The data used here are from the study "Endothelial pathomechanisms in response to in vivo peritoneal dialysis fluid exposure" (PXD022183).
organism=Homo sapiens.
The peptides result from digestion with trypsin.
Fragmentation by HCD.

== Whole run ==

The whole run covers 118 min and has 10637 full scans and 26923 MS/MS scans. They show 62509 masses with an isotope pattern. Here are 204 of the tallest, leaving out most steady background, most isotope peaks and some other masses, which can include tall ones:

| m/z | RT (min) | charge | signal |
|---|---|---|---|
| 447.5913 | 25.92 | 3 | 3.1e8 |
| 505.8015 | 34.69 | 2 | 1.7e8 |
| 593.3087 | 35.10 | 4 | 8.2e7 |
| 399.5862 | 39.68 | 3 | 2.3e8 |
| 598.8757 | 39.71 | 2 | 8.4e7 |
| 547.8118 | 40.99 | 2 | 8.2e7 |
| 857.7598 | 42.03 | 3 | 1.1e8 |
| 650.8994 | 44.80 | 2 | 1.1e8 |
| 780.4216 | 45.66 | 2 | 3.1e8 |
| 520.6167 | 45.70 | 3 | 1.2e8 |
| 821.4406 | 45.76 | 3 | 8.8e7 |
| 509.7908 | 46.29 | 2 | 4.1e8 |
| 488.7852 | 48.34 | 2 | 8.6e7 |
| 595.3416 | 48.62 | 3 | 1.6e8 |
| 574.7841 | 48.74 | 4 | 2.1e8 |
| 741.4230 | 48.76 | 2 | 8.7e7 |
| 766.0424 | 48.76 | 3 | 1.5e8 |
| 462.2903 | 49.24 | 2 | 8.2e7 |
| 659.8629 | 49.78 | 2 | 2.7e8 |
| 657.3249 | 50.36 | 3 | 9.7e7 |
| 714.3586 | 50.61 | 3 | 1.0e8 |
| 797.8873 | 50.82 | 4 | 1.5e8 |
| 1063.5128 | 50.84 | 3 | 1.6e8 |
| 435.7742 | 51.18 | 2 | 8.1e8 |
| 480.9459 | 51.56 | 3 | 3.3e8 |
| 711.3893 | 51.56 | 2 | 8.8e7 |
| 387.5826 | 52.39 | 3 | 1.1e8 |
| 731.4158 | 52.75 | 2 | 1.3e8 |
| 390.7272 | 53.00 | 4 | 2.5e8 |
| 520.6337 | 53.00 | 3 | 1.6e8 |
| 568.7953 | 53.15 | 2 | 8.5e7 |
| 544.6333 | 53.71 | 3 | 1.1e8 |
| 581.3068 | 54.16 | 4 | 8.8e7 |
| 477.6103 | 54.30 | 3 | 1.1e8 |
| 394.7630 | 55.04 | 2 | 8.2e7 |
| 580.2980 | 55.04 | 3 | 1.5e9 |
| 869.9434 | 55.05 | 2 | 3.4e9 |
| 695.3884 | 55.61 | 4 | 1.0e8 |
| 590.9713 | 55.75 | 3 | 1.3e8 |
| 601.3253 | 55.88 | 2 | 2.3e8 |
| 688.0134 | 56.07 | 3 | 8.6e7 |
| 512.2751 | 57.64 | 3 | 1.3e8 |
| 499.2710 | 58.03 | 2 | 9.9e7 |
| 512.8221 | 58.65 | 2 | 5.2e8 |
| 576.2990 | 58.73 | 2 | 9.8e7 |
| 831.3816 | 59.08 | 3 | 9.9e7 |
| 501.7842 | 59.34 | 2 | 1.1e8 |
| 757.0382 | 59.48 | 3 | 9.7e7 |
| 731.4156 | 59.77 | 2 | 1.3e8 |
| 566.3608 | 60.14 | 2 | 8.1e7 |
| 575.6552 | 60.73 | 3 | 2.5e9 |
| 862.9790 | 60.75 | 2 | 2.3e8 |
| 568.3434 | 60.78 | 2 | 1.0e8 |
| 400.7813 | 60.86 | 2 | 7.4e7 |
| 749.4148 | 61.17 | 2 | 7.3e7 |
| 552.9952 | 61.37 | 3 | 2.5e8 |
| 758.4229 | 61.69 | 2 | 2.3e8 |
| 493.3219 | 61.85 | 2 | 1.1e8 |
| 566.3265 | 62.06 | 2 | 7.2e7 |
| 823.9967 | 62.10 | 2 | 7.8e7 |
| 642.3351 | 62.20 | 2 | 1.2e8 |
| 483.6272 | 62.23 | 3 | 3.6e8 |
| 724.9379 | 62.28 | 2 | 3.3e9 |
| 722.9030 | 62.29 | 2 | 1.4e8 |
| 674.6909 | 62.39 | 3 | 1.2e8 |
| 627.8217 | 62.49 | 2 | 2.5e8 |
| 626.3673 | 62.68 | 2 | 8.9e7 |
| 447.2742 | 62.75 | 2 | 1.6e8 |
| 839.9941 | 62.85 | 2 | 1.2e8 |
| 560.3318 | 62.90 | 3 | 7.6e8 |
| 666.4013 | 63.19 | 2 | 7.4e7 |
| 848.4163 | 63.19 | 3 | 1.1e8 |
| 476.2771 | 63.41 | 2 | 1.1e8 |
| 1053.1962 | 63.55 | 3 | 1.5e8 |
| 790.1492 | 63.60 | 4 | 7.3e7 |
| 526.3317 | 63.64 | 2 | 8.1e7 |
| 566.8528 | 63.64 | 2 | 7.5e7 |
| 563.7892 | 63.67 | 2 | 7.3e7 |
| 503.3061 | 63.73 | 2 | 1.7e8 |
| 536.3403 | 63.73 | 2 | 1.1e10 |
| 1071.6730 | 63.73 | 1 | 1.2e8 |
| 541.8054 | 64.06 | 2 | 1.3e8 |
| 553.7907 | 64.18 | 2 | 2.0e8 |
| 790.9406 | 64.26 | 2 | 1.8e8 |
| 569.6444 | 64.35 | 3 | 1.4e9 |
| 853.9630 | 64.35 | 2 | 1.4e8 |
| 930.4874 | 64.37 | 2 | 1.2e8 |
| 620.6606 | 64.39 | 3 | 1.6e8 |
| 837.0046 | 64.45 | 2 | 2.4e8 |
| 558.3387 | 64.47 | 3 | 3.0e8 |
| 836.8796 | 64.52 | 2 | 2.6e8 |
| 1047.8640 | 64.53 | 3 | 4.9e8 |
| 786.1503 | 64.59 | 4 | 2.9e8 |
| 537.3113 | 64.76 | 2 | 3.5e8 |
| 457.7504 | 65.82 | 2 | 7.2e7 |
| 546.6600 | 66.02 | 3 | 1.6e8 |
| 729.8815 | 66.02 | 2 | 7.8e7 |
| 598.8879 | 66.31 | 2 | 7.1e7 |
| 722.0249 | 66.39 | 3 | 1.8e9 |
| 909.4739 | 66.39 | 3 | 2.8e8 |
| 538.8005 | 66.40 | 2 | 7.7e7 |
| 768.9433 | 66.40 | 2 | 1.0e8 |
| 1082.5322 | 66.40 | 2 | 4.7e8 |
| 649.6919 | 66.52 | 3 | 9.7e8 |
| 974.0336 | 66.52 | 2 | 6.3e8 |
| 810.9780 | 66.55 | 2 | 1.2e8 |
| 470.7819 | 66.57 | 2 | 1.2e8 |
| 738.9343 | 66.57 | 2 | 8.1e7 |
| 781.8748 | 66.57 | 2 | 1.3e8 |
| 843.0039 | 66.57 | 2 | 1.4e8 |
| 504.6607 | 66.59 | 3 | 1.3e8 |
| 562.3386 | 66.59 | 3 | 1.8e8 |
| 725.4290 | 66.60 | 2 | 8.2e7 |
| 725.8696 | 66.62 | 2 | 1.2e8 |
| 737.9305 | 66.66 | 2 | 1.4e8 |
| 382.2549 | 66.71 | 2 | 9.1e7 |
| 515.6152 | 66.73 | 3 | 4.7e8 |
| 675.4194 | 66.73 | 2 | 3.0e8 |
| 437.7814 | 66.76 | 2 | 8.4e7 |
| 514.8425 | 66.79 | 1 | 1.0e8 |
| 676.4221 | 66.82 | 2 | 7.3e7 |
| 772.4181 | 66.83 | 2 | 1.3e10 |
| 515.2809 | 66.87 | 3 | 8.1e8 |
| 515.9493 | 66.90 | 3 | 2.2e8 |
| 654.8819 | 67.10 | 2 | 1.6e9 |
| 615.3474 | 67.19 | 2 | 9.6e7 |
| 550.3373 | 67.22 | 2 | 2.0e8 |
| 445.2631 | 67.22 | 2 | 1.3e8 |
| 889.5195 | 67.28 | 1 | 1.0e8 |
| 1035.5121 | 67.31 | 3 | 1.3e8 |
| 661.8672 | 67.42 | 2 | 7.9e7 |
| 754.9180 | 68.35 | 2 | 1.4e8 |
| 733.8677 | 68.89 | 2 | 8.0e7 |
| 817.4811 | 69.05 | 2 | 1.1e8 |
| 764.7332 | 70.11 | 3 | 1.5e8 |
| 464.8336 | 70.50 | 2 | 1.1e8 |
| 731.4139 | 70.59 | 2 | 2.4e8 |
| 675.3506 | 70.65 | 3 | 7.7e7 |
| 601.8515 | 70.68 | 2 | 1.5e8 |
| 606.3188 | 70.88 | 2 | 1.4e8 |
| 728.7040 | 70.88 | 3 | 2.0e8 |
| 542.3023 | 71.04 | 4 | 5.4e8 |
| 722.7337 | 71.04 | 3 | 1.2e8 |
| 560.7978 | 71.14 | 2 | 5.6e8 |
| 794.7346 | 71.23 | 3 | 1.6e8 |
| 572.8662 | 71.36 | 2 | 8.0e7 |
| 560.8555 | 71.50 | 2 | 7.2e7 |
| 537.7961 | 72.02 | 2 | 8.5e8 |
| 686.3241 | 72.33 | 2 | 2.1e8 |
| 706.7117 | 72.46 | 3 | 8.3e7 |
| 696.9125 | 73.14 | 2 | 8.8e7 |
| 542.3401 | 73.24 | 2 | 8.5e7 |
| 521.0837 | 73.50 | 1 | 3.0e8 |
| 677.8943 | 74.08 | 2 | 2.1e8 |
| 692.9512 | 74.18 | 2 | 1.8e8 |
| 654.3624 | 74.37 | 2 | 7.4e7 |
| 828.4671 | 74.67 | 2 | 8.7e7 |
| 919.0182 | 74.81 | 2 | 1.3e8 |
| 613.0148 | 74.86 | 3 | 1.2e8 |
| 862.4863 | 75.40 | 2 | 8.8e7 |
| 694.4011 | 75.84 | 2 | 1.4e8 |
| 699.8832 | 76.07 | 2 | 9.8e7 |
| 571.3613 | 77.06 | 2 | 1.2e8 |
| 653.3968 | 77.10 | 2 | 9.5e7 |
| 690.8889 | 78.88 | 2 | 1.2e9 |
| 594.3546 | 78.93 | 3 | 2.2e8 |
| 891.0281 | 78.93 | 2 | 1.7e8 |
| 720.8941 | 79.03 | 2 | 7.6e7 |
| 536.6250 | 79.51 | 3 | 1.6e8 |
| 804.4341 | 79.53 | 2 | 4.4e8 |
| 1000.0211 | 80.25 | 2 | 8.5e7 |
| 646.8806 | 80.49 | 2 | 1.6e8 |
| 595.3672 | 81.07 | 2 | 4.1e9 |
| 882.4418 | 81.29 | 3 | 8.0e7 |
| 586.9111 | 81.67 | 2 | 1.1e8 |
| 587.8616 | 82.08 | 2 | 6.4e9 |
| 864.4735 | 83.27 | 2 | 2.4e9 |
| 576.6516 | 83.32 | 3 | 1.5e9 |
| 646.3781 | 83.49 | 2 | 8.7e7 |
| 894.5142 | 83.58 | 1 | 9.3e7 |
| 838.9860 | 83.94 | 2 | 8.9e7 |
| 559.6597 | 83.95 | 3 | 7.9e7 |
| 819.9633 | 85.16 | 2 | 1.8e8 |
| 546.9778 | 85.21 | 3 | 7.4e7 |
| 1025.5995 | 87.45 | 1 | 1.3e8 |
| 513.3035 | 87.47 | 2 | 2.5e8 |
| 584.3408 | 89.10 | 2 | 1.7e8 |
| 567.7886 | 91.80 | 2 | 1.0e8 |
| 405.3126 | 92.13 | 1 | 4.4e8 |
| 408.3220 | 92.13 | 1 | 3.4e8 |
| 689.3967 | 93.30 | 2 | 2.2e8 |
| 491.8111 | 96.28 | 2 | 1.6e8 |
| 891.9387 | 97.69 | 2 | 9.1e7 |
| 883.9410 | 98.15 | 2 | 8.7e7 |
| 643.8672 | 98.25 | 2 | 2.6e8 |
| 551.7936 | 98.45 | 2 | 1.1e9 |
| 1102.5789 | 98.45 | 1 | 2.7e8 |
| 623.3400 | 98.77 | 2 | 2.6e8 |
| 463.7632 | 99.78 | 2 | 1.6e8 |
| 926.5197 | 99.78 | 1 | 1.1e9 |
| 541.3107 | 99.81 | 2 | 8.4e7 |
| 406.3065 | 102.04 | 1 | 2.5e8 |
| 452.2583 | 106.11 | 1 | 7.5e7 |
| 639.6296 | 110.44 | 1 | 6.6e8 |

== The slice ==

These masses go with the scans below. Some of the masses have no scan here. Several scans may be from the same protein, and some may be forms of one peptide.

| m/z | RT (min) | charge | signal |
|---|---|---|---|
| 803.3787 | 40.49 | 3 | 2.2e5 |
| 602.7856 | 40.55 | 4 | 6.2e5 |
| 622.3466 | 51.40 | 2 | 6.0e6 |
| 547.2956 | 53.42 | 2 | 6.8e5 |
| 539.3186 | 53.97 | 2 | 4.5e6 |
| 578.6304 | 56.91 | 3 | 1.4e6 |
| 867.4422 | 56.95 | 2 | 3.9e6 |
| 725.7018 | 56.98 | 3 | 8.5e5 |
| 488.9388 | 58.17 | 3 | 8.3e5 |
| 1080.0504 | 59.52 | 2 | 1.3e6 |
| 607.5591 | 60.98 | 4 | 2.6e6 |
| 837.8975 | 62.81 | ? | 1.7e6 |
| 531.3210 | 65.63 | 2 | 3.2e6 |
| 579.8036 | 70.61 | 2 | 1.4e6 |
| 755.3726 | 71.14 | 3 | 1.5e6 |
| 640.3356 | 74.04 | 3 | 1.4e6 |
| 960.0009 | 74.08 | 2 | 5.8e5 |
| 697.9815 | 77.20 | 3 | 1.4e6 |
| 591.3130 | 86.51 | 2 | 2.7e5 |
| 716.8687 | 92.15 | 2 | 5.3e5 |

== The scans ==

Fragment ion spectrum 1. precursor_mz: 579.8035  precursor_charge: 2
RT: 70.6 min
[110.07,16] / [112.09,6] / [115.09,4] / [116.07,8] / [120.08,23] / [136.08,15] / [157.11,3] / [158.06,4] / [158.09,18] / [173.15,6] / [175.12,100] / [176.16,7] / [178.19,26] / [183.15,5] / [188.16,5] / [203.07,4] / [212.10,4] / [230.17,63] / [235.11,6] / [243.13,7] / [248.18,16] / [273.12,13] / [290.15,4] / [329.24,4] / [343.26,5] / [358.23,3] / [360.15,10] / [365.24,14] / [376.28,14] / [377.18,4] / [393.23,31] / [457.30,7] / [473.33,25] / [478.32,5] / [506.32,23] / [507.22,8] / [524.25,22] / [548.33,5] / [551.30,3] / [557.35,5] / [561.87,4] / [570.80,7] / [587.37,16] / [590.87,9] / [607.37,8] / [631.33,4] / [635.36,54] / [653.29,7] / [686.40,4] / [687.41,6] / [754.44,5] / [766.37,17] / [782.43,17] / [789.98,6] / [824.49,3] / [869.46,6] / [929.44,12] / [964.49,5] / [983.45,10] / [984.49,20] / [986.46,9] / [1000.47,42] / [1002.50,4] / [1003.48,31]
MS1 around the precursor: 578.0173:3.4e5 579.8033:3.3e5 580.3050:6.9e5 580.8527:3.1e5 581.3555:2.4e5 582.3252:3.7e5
Peak annotations: 175.12 = y1; 290.15 = y2; 377.18 = y3; 524.25 = y4; 653.29 = y5; 766.37 = y6; 393.23 = b1; 506.32 = b2; 635.36 = b3; 782.43 = b4; 869.46 = b5; 984.49 = b6; 157.11 = y1-18; 158.09 = y1-17; 273.12 = y2-17; 360.15 = y3-17; 507.22 = y4-17; 365.24 = a1; 478.32 = a2; 607.37 = a3; 754.44 = a4; 570.80 = precursor-18^2; 203.07 = int(SD); 235.11 = int(FS); 243.13 = int(LE); 112.09 = Imm-R-17; 120.08 = Imm-F; 136.08 = Imm-Y; 230.17 = cleaved tag
Best candidate: (tmt)-YLEFSDR - firm, 99%
Protein: Microtubule-actin cross-linking factor 1, isoforms 1/2/3/4/5 (MACF1, Q9UPN3)

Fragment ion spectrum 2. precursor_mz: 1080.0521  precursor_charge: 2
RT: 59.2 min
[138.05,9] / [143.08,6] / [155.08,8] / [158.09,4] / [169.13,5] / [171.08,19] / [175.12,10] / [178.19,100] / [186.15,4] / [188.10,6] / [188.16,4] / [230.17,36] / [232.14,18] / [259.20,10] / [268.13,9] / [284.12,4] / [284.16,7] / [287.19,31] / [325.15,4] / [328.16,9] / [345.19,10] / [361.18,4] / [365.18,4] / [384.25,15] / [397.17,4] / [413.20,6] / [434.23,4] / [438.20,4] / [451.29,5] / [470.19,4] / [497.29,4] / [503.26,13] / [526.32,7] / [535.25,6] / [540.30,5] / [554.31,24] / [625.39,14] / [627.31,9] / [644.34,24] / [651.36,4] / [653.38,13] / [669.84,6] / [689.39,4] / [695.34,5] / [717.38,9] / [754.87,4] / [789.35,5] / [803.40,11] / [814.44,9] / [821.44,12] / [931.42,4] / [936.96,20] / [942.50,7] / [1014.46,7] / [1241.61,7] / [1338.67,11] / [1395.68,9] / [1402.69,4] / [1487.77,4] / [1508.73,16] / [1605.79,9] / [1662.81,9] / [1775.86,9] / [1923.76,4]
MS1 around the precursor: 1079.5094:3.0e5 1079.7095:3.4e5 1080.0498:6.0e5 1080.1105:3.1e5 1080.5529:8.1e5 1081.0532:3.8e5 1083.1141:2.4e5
Peak annotations: 175.12 = y1; 232.14 = y2; 361.18 = y3; 644.34 = y6; 814.44 = y8; 942.50 = y9; 1241.61 = y12; 1338.67 = y13; 669.84 = y13^2; 1395.68 = y14; 1508.73 = y15; 754.87 = y15^2; 1605.79 = y16; 803.40 = y16^2; 1662.81 = y17; 1775.86 = y18; 936.96 = y19^2; 287.19 = b1; 384.25 = b2; 497.29 = b3; 554.31 = b4; 651.36 = b5; 821.44 = b7; 1402.69 = b13; 158.09 = y1-17; 627.31 = y6-17; 259.20 = a1; 526.32 = a4; 143.08 = int(P(ox)G-28); 155.08 = int(GP); 171.08 = int(P(ox)G); 268.13 = int(PP(ox)G); 284.16 = int(GLP(ox)); 325.15 = int(GPP(ox)G); 365.18 = int(PP(ox)GP); 397.17 = int(PP(ox)GE); 413.20 = int(P(ox)GLE); 438.20 = int(P(ox)GPP(ox)G); 535.25 = int(PP(ox)GPP(ox)G); 230.17 = cleaved tag
Best candidate: (tmt)-GPP(ox)GPP(ox)GPP(ox)GEQGLP(ox)GLEGR - fair, 75%; or none of these - speculative, 25%
Protein: Collagen alpha-3(V) chain (COL5A3, P25940), if the peptide is right

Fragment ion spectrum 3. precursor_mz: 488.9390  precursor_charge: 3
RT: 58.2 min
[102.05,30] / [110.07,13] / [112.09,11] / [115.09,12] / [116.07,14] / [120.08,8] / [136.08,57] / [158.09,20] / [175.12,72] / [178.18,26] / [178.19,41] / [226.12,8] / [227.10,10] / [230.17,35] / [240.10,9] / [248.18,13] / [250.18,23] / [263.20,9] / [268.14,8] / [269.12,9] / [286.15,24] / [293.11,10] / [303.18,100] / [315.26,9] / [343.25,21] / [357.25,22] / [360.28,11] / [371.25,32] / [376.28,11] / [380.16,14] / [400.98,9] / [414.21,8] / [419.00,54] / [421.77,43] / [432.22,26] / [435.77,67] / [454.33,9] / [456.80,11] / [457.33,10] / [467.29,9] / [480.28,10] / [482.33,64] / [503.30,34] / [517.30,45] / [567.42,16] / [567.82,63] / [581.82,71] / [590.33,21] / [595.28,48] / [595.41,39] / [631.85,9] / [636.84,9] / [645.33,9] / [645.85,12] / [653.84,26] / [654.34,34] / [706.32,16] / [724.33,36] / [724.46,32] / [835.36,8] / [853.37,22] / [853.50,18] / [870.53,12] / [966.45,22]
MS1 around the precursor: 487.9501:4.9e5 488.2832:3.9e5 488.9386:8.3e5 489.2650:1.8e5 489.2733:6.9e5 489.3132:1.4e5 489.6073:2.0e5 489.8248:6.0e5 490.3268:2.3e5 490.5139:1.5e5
Peak annotations: 175.12 = y1; 303.18 = y2; 432.22 = y3; 595.28 = y4; 724.33 = y5; 853.37 = y6; 966.45 = y7; 343.25 = b1; 250.18 = b2^2; 371.25 = b4^2; 870.53 = b5; 435.77 = b5^2; 517.30 = b6^2; 581.82 = b7^2; 645.85 = b8^2; 158.09 = y1-17; 286.15 = y2-17; 414.21 = y3-18; 706.32 = y5-18; 835.36 = y6-18; 482.33 = b2-17; 595.41 = b3-17; 724.46 = b4-17; 853.50 = b5-17; 636.84 = b8-18^2; 315.26 = a1; 293.11 = int(EY); 102.05 = Imm-E; 112.09 = Imm-R-17; 136.08 = Imm-Y; 230.17 = cleaved tag
Best candidate: (tmt)-LRLEEYEQR - firm, 99%
Protein: Microtubule-actin cross-linking factor 1, isoforms 1/2/3/4/5 (MACF1, Q9UPN3)

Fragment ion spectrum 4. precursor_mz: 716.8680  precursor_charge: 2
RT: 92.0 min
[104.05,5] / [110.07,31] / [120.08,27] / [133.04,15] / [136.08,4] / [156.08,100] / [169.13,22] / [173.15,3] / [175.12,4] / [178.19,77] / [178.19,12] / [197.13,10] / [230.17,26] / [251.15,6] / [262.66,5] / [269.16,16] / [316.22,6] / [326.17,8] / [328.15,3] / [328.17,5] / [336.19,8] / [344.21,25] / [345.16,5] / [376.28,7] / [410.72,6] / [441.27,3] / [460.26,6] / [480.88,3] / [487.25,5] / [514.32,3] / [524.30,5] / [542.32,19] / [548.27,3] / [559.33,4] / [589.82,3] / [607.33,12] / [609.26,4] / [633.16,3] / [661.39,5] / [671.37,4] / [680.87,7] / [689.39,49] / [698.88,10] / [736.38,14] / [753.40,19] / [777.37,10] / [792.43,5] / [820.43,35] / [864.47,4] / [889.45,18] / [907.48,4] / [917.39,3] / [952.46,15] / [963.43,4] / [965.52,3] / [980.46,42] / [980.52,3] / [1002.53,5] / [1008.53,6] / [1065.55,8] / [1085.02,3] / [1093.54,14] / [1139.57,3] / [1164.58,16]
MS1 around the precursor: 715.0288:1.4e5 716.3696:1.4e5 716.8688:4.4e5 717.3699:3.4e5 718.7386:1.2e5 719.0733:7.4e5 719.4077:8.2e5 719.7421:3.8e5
Peak annotations: 156.08 = y1; 269.16 = y2; 344.21 = b1; 441.27 = b2; 542.32 = b3; 689.39 = b4; 820.43 = b5; 980.46 = b6; 1093.54 = b7; 1164.58 = b8; 251.15 = y2-18; 524.30 = b3-18; 671.37 = b4-18; 963.43 = b6-17; 316.22 = a1; 514.32 = a3; 661.39 = a4; 792.43 = a5; 952.46 = a6; 1065.55 = a7; 345.16 = int(C(cam)LA); 104.05 = Imm-M; 110.07 = Imm-H; 120.08 = Imm-F; 133.04 = Imm-C(cam); 230.17 = cleaved tag
Best candidate: (tmt)-NPTFMC(cam)LALH - firm, 99%
Protein: AP-2 complex subunit alpha-1 (AP2A1, O95782)

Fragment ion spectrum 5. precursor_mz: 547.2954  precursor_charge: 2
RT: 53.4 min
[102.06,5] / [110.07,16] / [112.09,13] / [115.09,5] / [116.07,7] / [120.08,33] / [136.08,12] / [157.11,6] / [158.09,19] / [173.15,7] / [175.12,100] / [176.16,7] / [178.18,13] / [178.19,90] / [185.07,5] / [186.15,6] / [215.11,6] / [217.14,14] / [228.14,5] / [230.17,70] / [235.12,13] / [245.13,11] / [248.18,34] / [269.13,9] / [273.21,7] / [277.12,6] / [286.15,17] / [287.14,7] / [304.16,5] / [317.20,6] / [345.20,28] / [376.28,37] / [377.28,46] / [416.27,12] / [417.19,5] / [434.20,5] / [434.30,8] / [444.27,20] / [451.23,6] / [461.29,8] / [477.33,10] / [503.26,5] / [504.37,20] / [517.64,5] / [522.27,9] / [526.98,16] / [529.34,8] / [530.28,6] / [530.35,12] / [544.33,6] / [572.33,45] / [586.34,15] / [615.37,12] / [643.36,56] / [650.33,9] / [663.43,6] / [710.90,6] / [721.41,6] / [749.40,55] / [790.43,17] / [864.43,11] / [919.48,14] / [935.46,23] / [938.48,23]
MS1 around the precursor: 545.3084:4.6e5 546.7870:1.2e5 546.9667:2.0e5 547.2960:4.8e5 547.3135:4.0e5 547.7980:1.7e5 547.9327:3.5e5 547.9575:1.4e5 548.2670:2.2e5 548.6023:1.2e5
Peak annotations: 175.12 = y1; 304.16 = y2; 451.23 = y3; 522.27 = y4; 650.33 = y5; 749.40 = y6; 345.20 = b1; 444.27 = b2; 572.33 = b3; 643.36 = b4; 790.43 = b5; 919.48 = b6; 157.11 = y1-18; 158.09 = y1-17; 286.15 = y2-18; 287.14 = y2-17; 434.20 = y3-17; 317.20 = a1; 416.27 = a2; 544.33 = a3; 615.37 = a4; 228.14 = int(VQ); 277.12 = int(FE); 102.06 = Imm-E; 112.09 = Imm-R-17; 120.08 = Imm-F; 230.17 = cleaved tag
Best candidate: (tmt)-DVQAFER - firm, 99%
Protein: cAMP-dependent protein kinase type II-alpha regulatory subunit (PRKAR2A, P13861) (or a close relative)

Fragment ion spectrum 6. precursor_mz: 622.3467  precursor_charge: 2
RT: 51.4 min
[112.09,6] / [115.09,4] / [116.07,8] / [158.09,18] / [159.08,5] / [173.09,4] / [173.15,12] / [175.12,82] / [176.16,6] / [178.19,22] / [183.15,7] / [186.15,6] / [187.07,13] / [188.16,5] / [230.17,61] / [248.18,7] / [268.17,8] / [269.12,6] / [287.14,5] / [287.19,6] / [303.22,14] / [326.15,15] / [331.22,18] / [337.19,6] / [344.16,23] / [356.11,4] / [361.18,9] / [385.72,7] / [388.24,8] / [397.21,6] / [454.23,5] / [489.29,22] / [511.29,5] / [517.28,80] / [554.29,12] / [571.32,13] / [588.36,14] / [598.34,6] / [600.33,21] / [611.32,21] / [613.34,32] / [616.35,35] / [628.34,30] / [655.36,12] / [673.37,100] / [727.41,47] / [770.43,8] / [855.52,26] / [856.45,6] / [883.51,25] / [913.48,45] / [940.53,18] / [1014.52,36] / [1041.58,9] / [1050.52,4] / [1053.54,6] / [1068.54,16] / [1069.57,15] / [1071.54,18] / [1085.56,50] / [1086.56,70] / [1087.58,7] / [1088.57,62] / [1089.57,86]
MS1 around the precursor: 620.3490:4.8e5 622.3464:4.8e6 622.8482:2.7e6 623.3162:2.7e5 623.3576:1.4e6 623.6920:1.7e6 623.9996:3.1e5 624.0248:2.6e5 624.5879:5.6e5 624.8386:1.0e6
Peak annotations: 175.12 = y1; 361.18 = y3; 571.32 = y5; 628.34 = y6; 727.41 = y7; 856.45 = y8; 913.48 = y9; 331.22 = b1; 388.24 = b2; 517.28 = b3; 616.35 = b4; 673.37 = b5; 770.43 = b6; 883.51 = b7; 940.53 = b8; 1069.57 = b9; 158.09 = y1-17; 287.14 = y2-17; 344.16 = y3-17; 554.29 = y5-17; 611.32 = y6-17; 598.34 = b4-18; 655.36 = b5-18; 303.22 = a1; 489.29 = a3; 588.36 = a4; 855.52 = a7; 1041.58 = a9; 613.34 = precursor-18^2; 159.08 = int(GE-28); 187.07 = int(GE); 268.17 = int(GPL); 397.21 = int(PLGE); 112.09 = Imm-R-17; 230.17 = cleaved tag
Best candidate: (tmt)-TGEVGPLGER - firm, 99%
Protein: Collagen alpha-3(V) chain (COL5A3, P25940)

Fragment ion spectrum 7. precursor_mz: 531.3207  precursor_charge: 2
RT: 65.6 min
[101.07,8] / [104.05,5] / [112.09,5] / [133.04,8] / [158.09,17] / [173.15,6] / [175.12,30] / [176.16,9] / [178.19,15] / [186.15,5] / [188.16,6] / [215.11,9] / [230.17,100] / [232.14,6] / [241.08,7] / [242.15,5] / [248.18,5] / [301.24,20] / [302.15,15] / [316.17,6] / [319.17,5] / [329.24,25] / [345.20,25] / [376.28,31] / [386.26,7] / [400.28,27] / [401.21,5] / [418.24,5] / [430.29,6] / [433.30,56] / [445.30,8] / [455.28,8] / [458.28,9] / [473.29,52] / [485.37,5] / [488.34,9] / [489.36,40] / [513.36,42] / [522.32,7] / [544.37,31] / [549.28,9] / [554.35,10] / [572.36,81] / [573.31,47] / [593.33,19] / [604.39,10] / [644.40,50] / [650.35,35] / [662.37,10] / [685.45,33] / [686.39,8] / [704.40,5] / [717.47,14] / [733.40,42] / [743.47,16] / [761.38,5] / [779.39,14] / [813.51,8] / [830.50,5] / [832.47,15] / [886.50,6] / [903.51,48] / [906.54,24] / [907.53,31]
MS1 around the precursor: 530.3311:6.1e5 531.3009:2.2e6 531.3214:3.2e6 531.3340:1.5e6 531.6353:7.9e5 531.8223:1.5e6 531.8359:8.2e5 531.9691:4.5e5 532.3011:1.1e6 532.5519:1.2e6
Peak annotations: 175.12 = y1; 232.14 = y2; 319.17 = y3; 418.24 = y4; 549.28 = y5; 662.37 = y6; 733.40 = y7; 329.24 = b1; 400.28 = b2; 513.36 = b3; 644.40 = b4; 743.47 = b5; 830.50 = b6; 158.09 = y1-17; 215.11 = y2-17; 302.15 = y3-17; 401.21 = y4-17; 301.24 = a1; 485.37 = a3; 522.32 = precursor-18^2; 316.17 = int(AIM); 104.05 = Imm-M; 112.09 = Imm-R-17; 230.17 = cleaved tag
Best candidate: (tmt)-VAIMVSGR - firm, 99%
Protein: ABC-type organic anion transporter ABCA8 (ABCA8, O94911) (or a close relative)
Probable co-eluting peptide: (tmt)-VGSVLQEGC(cam)GK(tmt) (3+), giving 376.28 = y1; 386.26 = b2; 433.30 = y2; 473.29 = b3; 572.36 = b4; 593.33 = y3; 650.35 = y4; 685.45 = b5; 779.39 = y5; 813.51 = b6

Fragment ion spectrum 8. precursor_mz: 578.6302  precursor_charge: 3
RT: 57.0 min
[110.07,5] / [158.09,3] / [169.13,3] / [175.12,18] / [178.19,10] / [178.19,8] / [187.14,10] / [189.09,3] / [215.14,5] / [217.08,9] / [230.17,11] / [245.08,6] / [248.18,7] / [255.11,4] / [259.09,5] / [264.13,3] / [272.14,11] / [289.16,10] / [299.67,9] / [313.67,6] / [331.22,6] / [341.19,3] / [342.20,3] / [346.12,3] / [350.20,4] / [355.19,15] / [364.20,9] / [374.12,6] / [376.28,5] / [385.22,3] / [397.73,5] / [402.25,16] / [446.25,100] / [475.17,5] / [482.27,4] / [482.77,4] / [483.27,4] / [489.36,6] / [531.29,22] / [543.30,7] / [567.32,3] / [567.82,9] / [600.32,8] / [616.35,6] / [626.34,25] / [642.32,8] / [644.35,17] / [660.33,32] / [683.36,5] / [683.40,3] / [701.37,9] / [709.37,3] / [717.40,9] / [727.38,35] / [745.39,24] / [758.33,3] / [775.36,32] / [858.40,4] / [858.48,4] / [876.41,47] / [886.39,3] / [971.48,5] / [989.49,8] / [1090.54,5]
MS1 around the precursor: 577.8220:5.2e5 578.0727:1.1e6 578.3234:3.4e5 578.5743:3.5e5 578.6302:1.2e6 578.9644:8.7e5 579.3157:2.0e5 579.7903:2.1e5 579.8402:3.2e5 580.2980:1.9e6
Peak annotations: 175.12 = y1; 289.16 = y2; 402.25 = y3; 531.29 = y4; 660.33 = y5; 775.36 = y6; 876.41 = y7; 989.49 = y8; 1090.54 = y9; 331.22 = b1; 446.25 = b2; 543.30 = b3; 644.35 = b4; 745.39 = b5; 858.48 = b6; 158.09 = y1-17; 272.14 = y2-17; 385.22 = y3-17; 642.32 = y5-18; 758.33 = y6-17; 858.40 = y7-18; 971.48 = y8-18; 626.34 = b4-18; 727.38 = b5-18; 616.35 = a4; 717.40 = a5; 187.14 = int(TL-28); 189.09 = int(TD-28); 215.14 = int(TL); 217.08 = int(TD); 245.08 = int(DE); 259.09 = int(EE); 346.12 = int(TDE); 374.12 = int(DEE); 475.17 = int(TDEE); 230.17 = cleaved tag
Best candidate: (tmt)-TDPTTLTDEEINR - firm, 99%
Protein: C-1-tetrahydrofolate synthase, cytoplasmic (MTHFD1, P11586)

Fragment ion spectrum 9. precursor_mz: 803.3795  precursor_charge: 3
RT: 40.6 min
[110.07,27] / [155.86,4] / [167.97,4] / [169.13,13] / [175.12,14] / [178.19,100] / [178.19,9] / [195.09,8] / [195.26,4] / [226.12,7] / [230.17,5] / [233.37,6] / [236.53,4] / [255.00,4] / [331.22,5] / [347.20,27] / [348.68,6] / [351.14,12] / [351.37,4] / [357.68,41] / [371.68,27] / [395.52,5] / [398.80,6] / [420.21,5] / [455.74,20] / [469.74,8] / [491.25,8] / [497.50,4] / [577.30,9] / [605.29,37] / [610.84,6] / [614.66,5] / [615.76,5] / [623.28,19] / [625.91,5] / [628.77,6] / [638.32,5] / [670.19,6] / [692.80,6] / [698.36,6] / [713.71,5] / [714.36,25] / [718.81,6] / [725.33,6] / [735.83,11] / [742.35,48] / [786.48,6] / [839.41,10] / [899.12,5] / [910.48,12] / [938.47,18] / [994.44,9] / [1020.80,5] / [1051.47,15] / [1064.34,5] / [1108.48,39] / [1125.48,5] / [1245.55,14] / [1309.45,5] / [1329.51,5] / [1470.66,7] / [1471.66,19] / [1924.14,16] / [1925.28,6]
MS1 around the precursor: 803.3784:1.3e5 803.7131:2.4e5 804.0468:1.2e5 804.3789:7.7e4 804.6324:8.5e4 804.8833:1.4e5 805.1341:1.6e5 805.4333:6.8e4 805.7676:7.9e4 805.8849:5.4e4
Peak annotations: 175.12 = y1; 347.20 = y3; 994.44 = y9; 1051.47 = y10; 1108.48 = y11; 1245.55 = y12; 623.28 = y12^2; 1470.66 = y14; 735.83 = y14^2; 331.22 = b1; 491.25 = b2; 605.29 = b3; 742.35 = b4; 371.68 = b4^2; 839.41 = b5; 420.21 = b5^2; 938.47 = b6; 469.74 = b6^2; 725.33 = b4-17; 577.30 = a3; 714.36 = a4; 910.48 = a6; 195.09 = int(HG); 226.12 = int(PQ); 110.07 = Imm-H; 230.17 = cleaved tag
Best candidate: (tmt)-TC(cam)NHPVPQHGGPFC(cam)AGDATR - firm, 99%
Protein: Properdin (CFP, P27918)

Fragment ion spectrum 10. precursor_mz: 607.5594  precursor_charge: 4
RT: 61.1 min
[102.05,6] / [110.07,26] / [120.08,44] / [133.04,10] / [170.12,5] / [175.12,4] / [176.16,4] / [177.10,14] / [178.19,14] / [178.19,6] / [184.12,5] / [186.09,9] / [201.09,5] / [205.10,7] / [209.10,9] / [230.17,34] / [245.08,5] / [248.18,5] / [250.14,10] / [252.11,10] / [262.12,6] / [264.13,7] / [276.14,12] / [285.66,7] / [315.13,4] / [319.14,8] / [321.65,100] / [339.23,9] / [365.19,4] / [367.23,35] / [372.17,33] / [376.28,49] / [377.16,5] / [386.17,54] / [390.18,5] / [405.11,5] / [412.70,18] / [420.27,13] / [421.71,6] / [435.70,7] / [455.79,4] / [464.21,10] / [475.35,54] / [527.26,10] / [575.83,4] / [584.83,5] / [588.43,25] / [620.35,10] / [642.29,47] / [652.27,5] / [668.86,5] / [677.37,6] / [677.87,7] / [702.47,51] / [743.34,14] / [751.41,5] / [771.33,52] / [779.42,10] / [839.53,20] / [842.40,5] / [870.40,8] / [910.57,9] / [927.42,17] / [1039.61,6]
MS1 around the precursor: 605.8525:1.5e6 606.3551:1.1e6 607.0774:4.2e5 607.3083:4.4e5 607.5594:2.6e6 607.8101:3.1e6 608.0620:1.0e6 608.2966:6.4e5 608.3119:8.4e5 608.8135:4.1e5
Peak annotations: 376.28 = y1; 475.35 = y2; 588.43 = y3; 702.47 = y4; 839.53 = y5; 420.27 = y5^2; 910.57 = y6; 455.79 = y6^2; 1039.61 = y7; 584.83 = y8^2; 620.35 = y9^2; 677.37 = y10^2; 779.42 = y12^2; 367.23 = b1; 184.12 = b1^2; 527.26 = b2; 264.13 = b2^2; 642.29 = b3; 321.65 = b3^2; 771.33 = b4; 386.17 = b4^2; 870.40 = b5; 435.70 = b5^2; 927.42 = b6; 464.21 = b6^2; 575.83 = y8-18^2; 668.86 = y10-17^2; 377.16 = b4-18^2; 339.23 = a1; 743.34 = a4; 842.40 = a5; 177.10 = int(GF-28); 186.09 = int(NA); 201.09 = int(AE); 205.10 = int(GF); 209.10 = int(AH); 245.08 = int(DE); 252.11 = int(HN); 262.12 = int(FN); 315.13 = int(NAE); 319.14 = int(GFN); 365.19 = int(HNI); 390.18 = int(GFNA); 405.11 = int(C(cam)DE); 102.05 = Imm-E; 110.07 = Imm-H; 120.08 = Imm-F; 133.04 = Imm-C(cam); 230.17 = cleaved tag; 677.87 = y10^2+i
Best candidate: (tmt)-HC(cam)DEVGFNAEEAHNIVK(tmt) - firm, 99%
Protein: Dynein light chain Tctex-type 3 (DYNLT3, P51808)

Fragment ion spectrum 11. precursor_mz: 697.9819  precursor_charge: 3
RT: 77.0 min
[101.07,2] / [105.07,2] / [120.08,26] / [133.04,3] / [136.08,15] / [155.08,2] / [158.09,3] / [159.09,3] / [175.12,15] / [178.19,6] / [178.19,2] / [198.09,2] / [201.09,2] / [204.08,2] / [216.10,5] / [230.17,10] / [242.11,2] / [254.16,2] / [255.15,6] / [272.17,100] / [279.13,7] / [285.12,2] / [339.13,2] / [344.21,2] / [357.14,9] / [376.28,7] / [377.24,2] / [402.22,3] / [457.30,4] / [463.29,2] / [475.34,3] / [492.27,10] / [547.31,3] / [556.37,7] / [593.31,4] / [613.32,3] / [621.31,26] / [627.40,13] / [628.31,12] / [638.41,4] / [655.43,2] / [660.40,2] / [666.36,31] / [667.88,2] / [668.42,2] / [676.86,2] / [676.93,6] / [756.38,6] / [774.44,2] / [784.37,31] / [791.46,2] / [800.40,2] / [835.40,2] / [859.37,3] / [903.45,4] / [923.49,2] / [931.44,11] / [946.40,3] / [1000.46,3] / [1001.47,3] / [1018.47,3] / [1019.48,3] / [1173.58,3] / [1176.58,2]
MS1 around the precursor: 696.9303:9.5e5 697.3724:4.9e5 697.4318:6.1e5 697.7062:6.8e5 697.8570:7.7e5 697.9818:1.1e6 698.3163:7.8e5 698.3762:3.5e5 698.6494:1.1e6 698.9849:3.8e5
Peak annotations: 175.12 = y1; 272.17 = y2; 628.31 = y6; 859.37 = y8; 946.40 = y9; 377.24 = b1; 492.27 = b2; 621.31 = b3; 784.37 = b4; 931.44 = b5; 1018.47 = b6; 158.09 = y1-17; 254.16 = y2-18; 255.15 = y2-17; 1000.46 = b6-18; 593.31 = a3; 756.38 = a4; 903.45 = a5; 155.08 = int(PG); 198.09 = int(SQ-18); 216.10 = int(SQ); 242.11 = int(PGS); 357.14 = int(PGSD); 101.07 = Imm-Q; 120.08 = Imm-F; 133.04 = Imm-C(cam); 136.08 = Imm-Y; 230.17 = cleaved tag; 1001.47 = b6-18+i; 1019.48 = b6+i
Best candidate: (tmt)-FDEYFSQSC(cam)APGSDPR - firm, 99%
Protein: Lactotransferrin (LTF, P02788)

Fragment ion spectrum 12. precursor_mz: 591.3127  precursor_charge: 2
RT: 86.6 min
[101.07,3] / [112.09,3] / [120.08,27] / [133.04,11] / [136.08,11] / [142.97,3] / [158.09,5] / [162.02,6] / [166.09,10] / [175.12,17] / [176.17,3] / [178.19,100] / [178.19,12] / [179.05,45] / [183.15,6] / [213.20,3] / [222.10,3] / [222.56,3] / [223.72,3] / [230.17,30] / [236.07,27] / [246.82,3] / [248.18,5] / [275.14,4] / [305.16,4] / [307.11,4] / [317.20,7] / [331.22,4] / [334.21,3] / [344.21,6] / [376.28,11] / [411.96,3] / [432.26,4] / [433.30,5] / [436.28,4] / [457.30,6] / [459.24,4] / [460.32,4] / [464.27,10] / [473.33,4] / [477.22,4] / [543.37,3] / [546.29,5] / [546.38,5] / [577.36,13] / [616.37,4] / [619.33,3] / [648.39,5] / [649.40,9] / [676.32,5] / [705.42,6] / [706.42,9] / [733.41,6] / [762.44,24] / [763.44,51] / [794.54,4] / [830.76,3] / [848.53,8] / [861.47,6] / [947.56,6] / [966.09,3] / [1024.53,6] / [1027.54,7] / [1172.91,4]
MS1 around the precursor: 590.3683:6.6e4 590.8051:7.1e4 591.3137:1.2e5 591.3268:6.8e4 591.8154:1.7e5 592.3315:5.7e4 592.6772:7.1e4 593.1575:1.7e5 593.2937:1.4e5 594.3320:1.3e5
Peak annotations: 179.05 = y1; 236.07 = y2; 307.11 = y3; 477.22 = y5; 317.20 = b1; 464.27 = b2; 577.36 = b3; 648.39 = b4; 705.42 = b5; 762.44 = b6; 436.28 = a2; 120.08 = Imm-F; 133.04 = Imm-C(cam); 230.17 = cleaved tag
Best candidate: (tmt)-SFLAGGIAGC(cam) - firm, 99%
Protein: Solute carrier family 25 member 16 (SLC25A16, P16260)

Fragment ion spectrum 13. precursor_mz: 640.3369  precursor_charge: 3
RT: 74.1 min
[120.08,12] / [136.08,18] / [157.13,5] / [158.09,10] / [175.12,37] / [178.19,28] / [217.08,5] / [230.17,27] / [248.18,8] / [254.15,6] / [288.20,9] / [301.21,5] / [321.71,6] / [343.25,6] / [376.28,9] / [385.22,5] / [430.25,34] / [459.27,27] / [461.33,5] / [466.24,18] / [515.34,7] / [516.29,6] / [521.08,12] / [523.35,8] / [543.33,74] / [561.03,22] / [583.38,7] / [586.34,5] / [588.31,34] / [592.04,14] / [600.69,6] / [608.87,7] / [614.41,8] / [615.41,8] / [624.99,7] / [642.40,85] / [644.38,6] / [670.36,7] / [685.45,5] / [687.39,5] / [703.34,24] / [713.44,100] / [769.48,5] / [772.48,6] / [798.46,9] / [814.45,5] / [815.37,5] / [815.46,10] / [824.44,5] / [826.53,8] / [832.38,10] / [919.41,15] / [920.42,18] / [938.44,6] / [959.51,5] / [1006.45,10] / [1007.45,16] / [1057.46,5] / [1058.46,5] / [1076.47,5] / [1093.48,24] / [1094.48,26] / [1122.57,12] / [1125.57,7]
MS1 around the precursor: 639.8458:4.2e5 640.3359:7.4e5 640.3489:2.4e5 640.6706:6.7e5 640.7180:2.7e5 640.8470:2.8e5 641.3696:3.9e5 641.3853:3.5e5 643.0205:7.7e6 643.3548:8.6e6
Peak annotations: 175.12 = y1; 288.20 = y2; 459.27 = y4; 588.31 = y5; 703.34 = y6; 832.38 = y7; 919.41 = y8; 1006.45 = y9; 1093.48 = y10; 301.21 = b1; 430.25 = b2; 543.33 = b3; 642.40 = b4; 713.44 = b5; 826.53 = b6; 158.09 = y1-17; 385.22 = y3-17; 515.34 = a3; 614.41 = a4; 685.45 = a5; 217.08 = int(SE); 230.17 = cleaved tag; 1094.48 = y10+i
Best candidate: (tmt)-AELVAISSSEDEGNLR - firm, 99%
Protein: Microtubule-actin cross-linking factor 1, isoforms 1/2/3/4/5 (MACF1, Q9UPN3)

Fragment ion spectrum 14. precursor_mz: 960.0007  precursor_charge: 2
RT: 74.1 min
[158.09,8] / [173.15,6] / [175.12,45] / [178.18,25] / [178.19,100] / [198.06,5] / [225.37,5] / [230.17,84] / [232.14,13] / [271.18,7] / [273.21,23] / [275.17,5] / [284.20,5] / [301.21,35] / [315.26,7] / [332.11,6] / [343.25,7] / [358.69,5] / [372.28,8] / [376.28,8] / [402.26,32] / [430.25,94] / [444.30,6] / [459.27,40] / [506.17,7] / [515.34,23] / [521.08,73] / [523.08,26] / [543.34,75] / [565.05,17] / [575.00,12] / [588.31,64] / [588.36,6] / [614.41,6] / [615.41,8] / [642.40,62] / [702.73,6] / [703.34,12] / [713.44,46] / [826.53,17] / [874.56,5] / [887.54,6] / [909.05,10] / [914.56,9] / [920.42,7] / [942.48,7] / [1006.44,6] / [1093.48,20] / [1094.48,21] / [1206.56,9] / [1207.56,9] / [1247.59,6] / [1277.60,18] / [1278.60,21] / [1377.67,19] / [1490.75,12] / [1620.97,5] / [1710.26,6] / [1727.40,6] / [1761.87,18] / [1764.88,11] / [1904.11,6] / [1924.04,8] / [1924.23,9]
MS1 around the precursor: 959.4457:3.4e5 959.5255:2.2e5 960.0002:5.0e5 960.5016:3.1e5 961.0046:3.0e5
The same neutral mass as scan 13, at another charge and at about the same time. The peaks in common include scan 13's b5, b6, y1, y4, y5, y6, y9 and y10.
Peak annotations: 175.12 = y1; 459.27 = y4; 588.31 = y5; 703.34 = y6; 1006.44 = y9; 1093.48 = y10; 1206.56 = y11; 1277.60 = y12; 301.21 = b1; 430.25 = b2; 543.34 = b3; 642.40 = b4; 713.44 = b5; 826.53 = b6; 158.09 = y1-17; 271.18 = y2-17; 273.21 = a1; 402.26 = a2; 515.34 = a3; 614.41 = a4; 284.20 = int(LVA); 332.11 = int(SED); 230.17 = cleaved tag; 1094.48 = y10+i; 1207.56 = y11+i; 1278.60 = y12+i
Best candidate: (tmt)-AELVAISSSEDEGNLR - firm, 99%
Protein: Microtubule-actin cross-linking factor 1, isoforms 1/2/3/4/5 (MACF1, Q9UPN3)

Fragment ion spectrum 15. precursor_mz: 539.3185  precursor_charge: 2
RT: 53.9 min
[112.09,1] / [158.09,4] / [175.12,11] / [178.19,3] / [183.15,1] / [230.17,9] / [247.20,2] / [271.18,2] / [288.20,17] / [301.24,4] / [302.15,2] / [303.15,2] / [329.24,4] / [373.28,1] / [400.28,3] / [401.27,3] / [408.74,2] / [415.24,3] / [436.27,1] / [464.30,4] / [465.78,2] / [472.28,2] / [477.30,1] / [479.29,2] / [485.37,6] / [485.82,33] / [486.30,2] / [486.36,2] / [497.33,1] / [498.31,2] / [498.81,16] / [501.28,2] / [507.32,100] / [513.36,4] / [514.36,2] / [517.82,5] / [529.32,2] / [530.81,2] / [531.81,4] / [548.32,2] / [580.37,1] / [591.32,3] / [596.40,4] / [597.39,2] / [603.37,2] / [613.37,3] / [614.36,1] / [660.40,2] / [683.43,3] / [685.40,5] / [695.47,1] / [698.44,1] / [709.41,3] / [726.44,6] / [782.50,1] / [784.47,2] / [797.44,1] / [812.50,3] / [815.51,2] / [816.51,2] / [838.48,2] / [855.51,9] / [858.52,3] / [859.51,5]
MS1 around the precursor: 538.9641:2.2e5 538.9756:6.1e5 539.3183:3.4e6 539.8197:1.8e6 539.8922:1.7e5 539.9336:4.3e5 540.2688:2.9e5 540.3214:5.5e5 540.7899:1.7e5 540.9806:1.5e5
Relative to scan 7, the neutral mass is about 16.00 Da heavier. Recurring here: scan 7's b1, b2, b3 and y1. Moved by the same mass: that scan's b4 to 660.40.
Peak annotations: 175.12 = y1; 329.24 = b1; 400.28 = b2; 513.36 = b3; 660.40 = b4; 158.09 = y1-17; 302.15 = y3-17; 501.28 = y5-64; 614.36 = y6-64; 685.40 = y7-64; 596.40 = b4-64; 695.47 = b5-64; 782.50 = b6-64; 301.24 = a1; 485.37 = a3; 507.32 = precursor-64^2; 530.81 = precursor-17^2; 112.09 = Imm-R-17; 230.17 = cleaved tag
Best candidate: (tmt)-VAIM(ox)VSGR - good, 90%
Protein: ABC-type organic anion transporter ABCA8 (ABCA8, O94911) (or a close relative)

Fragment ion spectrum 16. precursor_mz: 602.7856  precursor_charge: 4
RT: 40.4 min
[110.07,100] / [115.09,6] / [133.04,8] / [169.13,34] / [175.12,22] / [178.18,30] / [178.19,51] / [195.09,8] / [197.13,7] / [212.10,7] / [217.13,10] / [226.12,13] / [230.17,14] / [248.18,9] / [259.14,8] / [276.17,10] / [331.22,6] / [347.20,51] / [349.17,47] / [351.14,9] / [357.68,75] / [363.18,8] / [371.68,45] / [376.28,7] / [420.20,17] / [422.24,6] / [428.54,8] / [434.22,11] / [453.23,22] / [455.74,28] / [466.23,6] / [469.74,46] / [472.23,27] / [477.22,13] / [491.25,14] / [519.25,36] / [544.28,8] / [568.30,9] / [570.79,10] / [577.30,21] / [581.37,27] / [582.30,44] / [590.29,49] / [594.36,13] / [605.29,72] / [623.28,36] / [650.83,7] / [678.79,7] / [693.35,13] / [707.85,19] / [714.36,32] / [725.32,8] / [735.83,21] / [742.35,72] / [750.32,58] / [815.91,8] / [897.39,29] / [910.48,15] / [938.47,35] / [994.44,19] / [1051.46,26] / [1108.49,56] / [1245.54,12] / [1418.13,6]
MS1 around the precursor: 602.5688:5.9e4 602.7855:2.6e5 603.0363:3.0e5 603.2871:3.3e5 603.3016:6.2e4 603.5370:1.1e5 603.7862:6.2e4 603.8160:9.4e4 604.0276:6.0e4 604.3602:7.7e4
The same neutral mass as scan 9, in a different charge state and at about the same time. The peaks in common include scan 9's y1, y3, y9, y10, y11, y12, y12^2 and y14^2.
Peak annotations: 175.12 = y1; 276.17 = y2; 347.20 = y3; 519.25 = y5; 590.29 = y6; 750.32 = y7; 897.39 = y8; 994.44 = y9; 1051.46 = y10; 1108.49 = y11; 1245.54 = y12; 623.28 = y12^2; 735.83 = y14^2; 331.22 = b1; 491.25 = b2; 605.29 = b3; 742.35 = b4; 371.68 = b4^2; 420.20 = b5^2; 938.47 = b6; 469.74 = b6^2; 582.30 = b8^2; 650.83 = b9^2; 434.22 = b9^3; 453.23 = b10^3; 707.85 = b11^2; 472.23 = b11^3; 259.14 = y2-17; 678.79 = y13-17^2; 725.32 = b4-17; 577.30 = a3; 714.36 = a4; 910.48 = a6; 169.13 = int(PV-28); 195.09 = int(HG); 197.13 = int(PV); 212.10 = int(GGP); 226.12 = int(PQ); 363.18 = int(PQH); 422.24 = int(PVPQ); 477.22 = int(PQHGG); 110.07 = Imm-H; 133.04 = Imm-C(cam); 230.17 = cleaved tag
Best candidate: (tmt)-TC(cam)NHPVPQHGGPFC(cam)AGDATR - firm, 99%
Protein: Properdin (CFP, P27918)

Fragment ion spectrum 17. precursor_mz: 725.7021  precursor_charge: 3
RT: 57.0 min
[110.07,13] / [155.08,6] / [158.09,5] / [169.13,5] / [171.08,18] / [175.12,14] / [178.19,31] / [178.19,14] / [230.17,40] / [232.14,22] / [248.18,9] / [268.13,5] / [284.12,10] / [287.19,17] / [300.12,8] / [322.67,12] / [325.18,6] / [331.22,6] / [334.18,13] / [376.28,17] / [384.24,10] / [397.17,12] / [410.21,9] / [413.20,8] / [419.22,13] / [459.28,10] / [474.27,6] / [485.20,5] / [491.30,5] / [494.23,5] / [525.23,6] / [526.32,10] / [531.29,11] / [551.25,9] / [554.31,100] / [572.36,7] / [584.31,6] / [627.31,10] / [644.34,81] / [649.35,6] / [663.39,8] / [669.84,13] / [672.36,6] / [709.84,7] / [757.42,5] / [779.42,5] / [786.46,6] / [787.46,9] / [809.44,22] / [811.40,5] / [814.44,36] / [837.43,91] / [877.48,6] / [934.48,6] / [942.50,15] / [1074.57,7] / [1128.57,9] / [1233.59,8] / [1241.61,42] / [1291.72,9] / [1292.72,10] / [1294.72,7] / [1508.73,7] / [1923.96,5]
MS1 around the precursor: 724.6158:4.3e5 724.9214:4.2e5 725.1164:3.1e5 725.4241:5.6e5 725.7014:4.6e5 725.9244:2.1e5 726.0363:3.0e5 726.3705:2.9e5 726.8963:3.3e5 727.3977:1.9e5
Peak annotations: 175.12 = y1; 232.14 = y2; 474.27 = y4; 531.29 = y5; 644.34 = y6; 322.67 = y6^2; 757.42 = y7; 814.44 = y8; 942.50 = y9; 1128.57 = y11; 1241.61 = y12; 669.84 = y13^2; 1508.73 = y15; 811.40 = y16^2; 287.19 = b1; 384.24 = b2; 554.31 = b4; 837.43 = b7; 934.48 = b8; 1233.59 = b11; 158.09 = y1-17; 627.31 = y6-17; 649.35 = b5-18; 526.32 = a4; 809.44 = a7; 155.08 = int(GP); 171.08 = int(P(ox)G); 268.13 = int(PP(ox)G); 284.12 = int(P(ox)GP(ox)); 300.12 = int(P(ox)GE); 397.17 = int(P(ox)GP(ox)P(ox)); 413.20 = int(P(ox)GLE); 485.20 = int(P(ox)GEQG); 494.23 = int(PP(ox)GP(ox)P(ox)); 525.23 = int(PP(ox)GEQ); 551.25 = int(PP(ox)GP(ox)P(ox)G); 230.17 = cleaved tag
Best candidate: (tmt)-GPP(ox)GP(ox)P(ox)GPP(ox)GEQGLP(ox)GLEGR - fair, 75%; or none of these - speculative, 25%
Protein: Collagen alpha-3(V) chain (COL5A3, P25940), if the peptide is right

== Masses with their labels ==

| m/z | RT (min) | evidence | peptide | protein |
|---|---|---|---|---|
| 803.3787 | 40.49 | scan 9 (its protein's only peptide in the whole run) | (tmt)-TC(cam)NHPVPQHGGPFC(cam)AGDATR | CFP (rests on one peptide) |
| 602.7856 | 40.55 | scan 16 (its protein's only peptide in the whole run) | (tmt)-TC(cam)NHPVPQHGGPFC(cam)AGDATR | CFP (rests on one peptide) |
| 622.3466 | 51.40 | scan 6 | (tmt)-TGEVGPLGER | COL5A3 |
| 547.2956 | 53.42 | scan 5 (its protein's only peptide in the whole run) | (tmt)-DVQAFER | PRKAR2A (or a close relative) (rests on one peptide) |
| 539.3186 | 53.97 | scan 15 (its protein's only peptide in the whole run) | (tmt)-VAIM(ox)VSGR | ABCA8 (or a close relative) (rests on one peptide) |
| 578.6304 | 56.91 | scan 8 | (tmt)-TDPTTLTDEEINR | MTHFD1 |
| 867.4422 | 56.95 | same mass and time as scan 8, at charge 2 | (tmt)-TDPTTLTDEEINR | MTHFD1 |
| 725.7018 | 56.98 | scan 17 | (tmt)-GPP(ox)GP(ox)P(ox)GPP(ox)GEQGLP(ox)GLEGR (uncertain) | COL5A3, if the peptide is right |
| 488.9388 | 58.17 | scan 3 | (tmt)-LRLEEYEQR | MACF1 |
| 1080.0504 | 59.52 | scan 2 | (tmt)-GPP(ox)GPP(ox)GPP(ox)GEQGLP(ox)GLEGR (uncertain) | COL5A3, if the peptide is right |
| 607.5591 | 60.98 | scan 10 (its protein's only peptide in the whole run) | (tmt)-HC(cam)DEVGFNAEEAHNIVK(tmt) | DYNLT3 (rests on one peptide) |
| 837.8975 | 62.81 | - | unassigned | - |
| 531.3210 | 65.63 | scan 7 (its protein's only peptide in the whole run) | (tmt)-VAIMVSGR | ABCA8 (or a close relative) (rests on one peptide) |
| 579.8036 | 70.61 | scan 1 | (tmt)-YLEFSDR | MACF1 |
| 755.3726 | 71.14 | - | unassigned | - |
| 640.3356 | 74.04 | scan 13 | (tmt)-AELVAISSSEDEGNLR | MACF1 |
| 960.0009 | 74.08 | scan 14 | (tmt)-AELVAISSSEDEGNLR | MACF1 |
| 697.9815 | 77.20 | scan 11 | (tmt)-FDEYFSQSC(cam)APGSDPR | LTF |
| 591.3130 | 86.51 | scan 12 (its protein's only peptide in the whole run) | (tmt)-SFLAGGIAGC(cam) | SLC25A16 (rests on one peptide) |
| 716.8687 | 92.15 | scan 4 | (tmt)-NPTFMC(cam)LALH | AP2A1 |

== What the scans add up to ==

- Scans 1, 3, 13 and 14: 3 peptides of Microtubule-actin cross-linking factor 1, isoforms 1/2/3/4/5 (MACF1, Q9UPN3). These scans cover residues 572-587, 1058-1066 and 3206-3212 of its 7388 residues.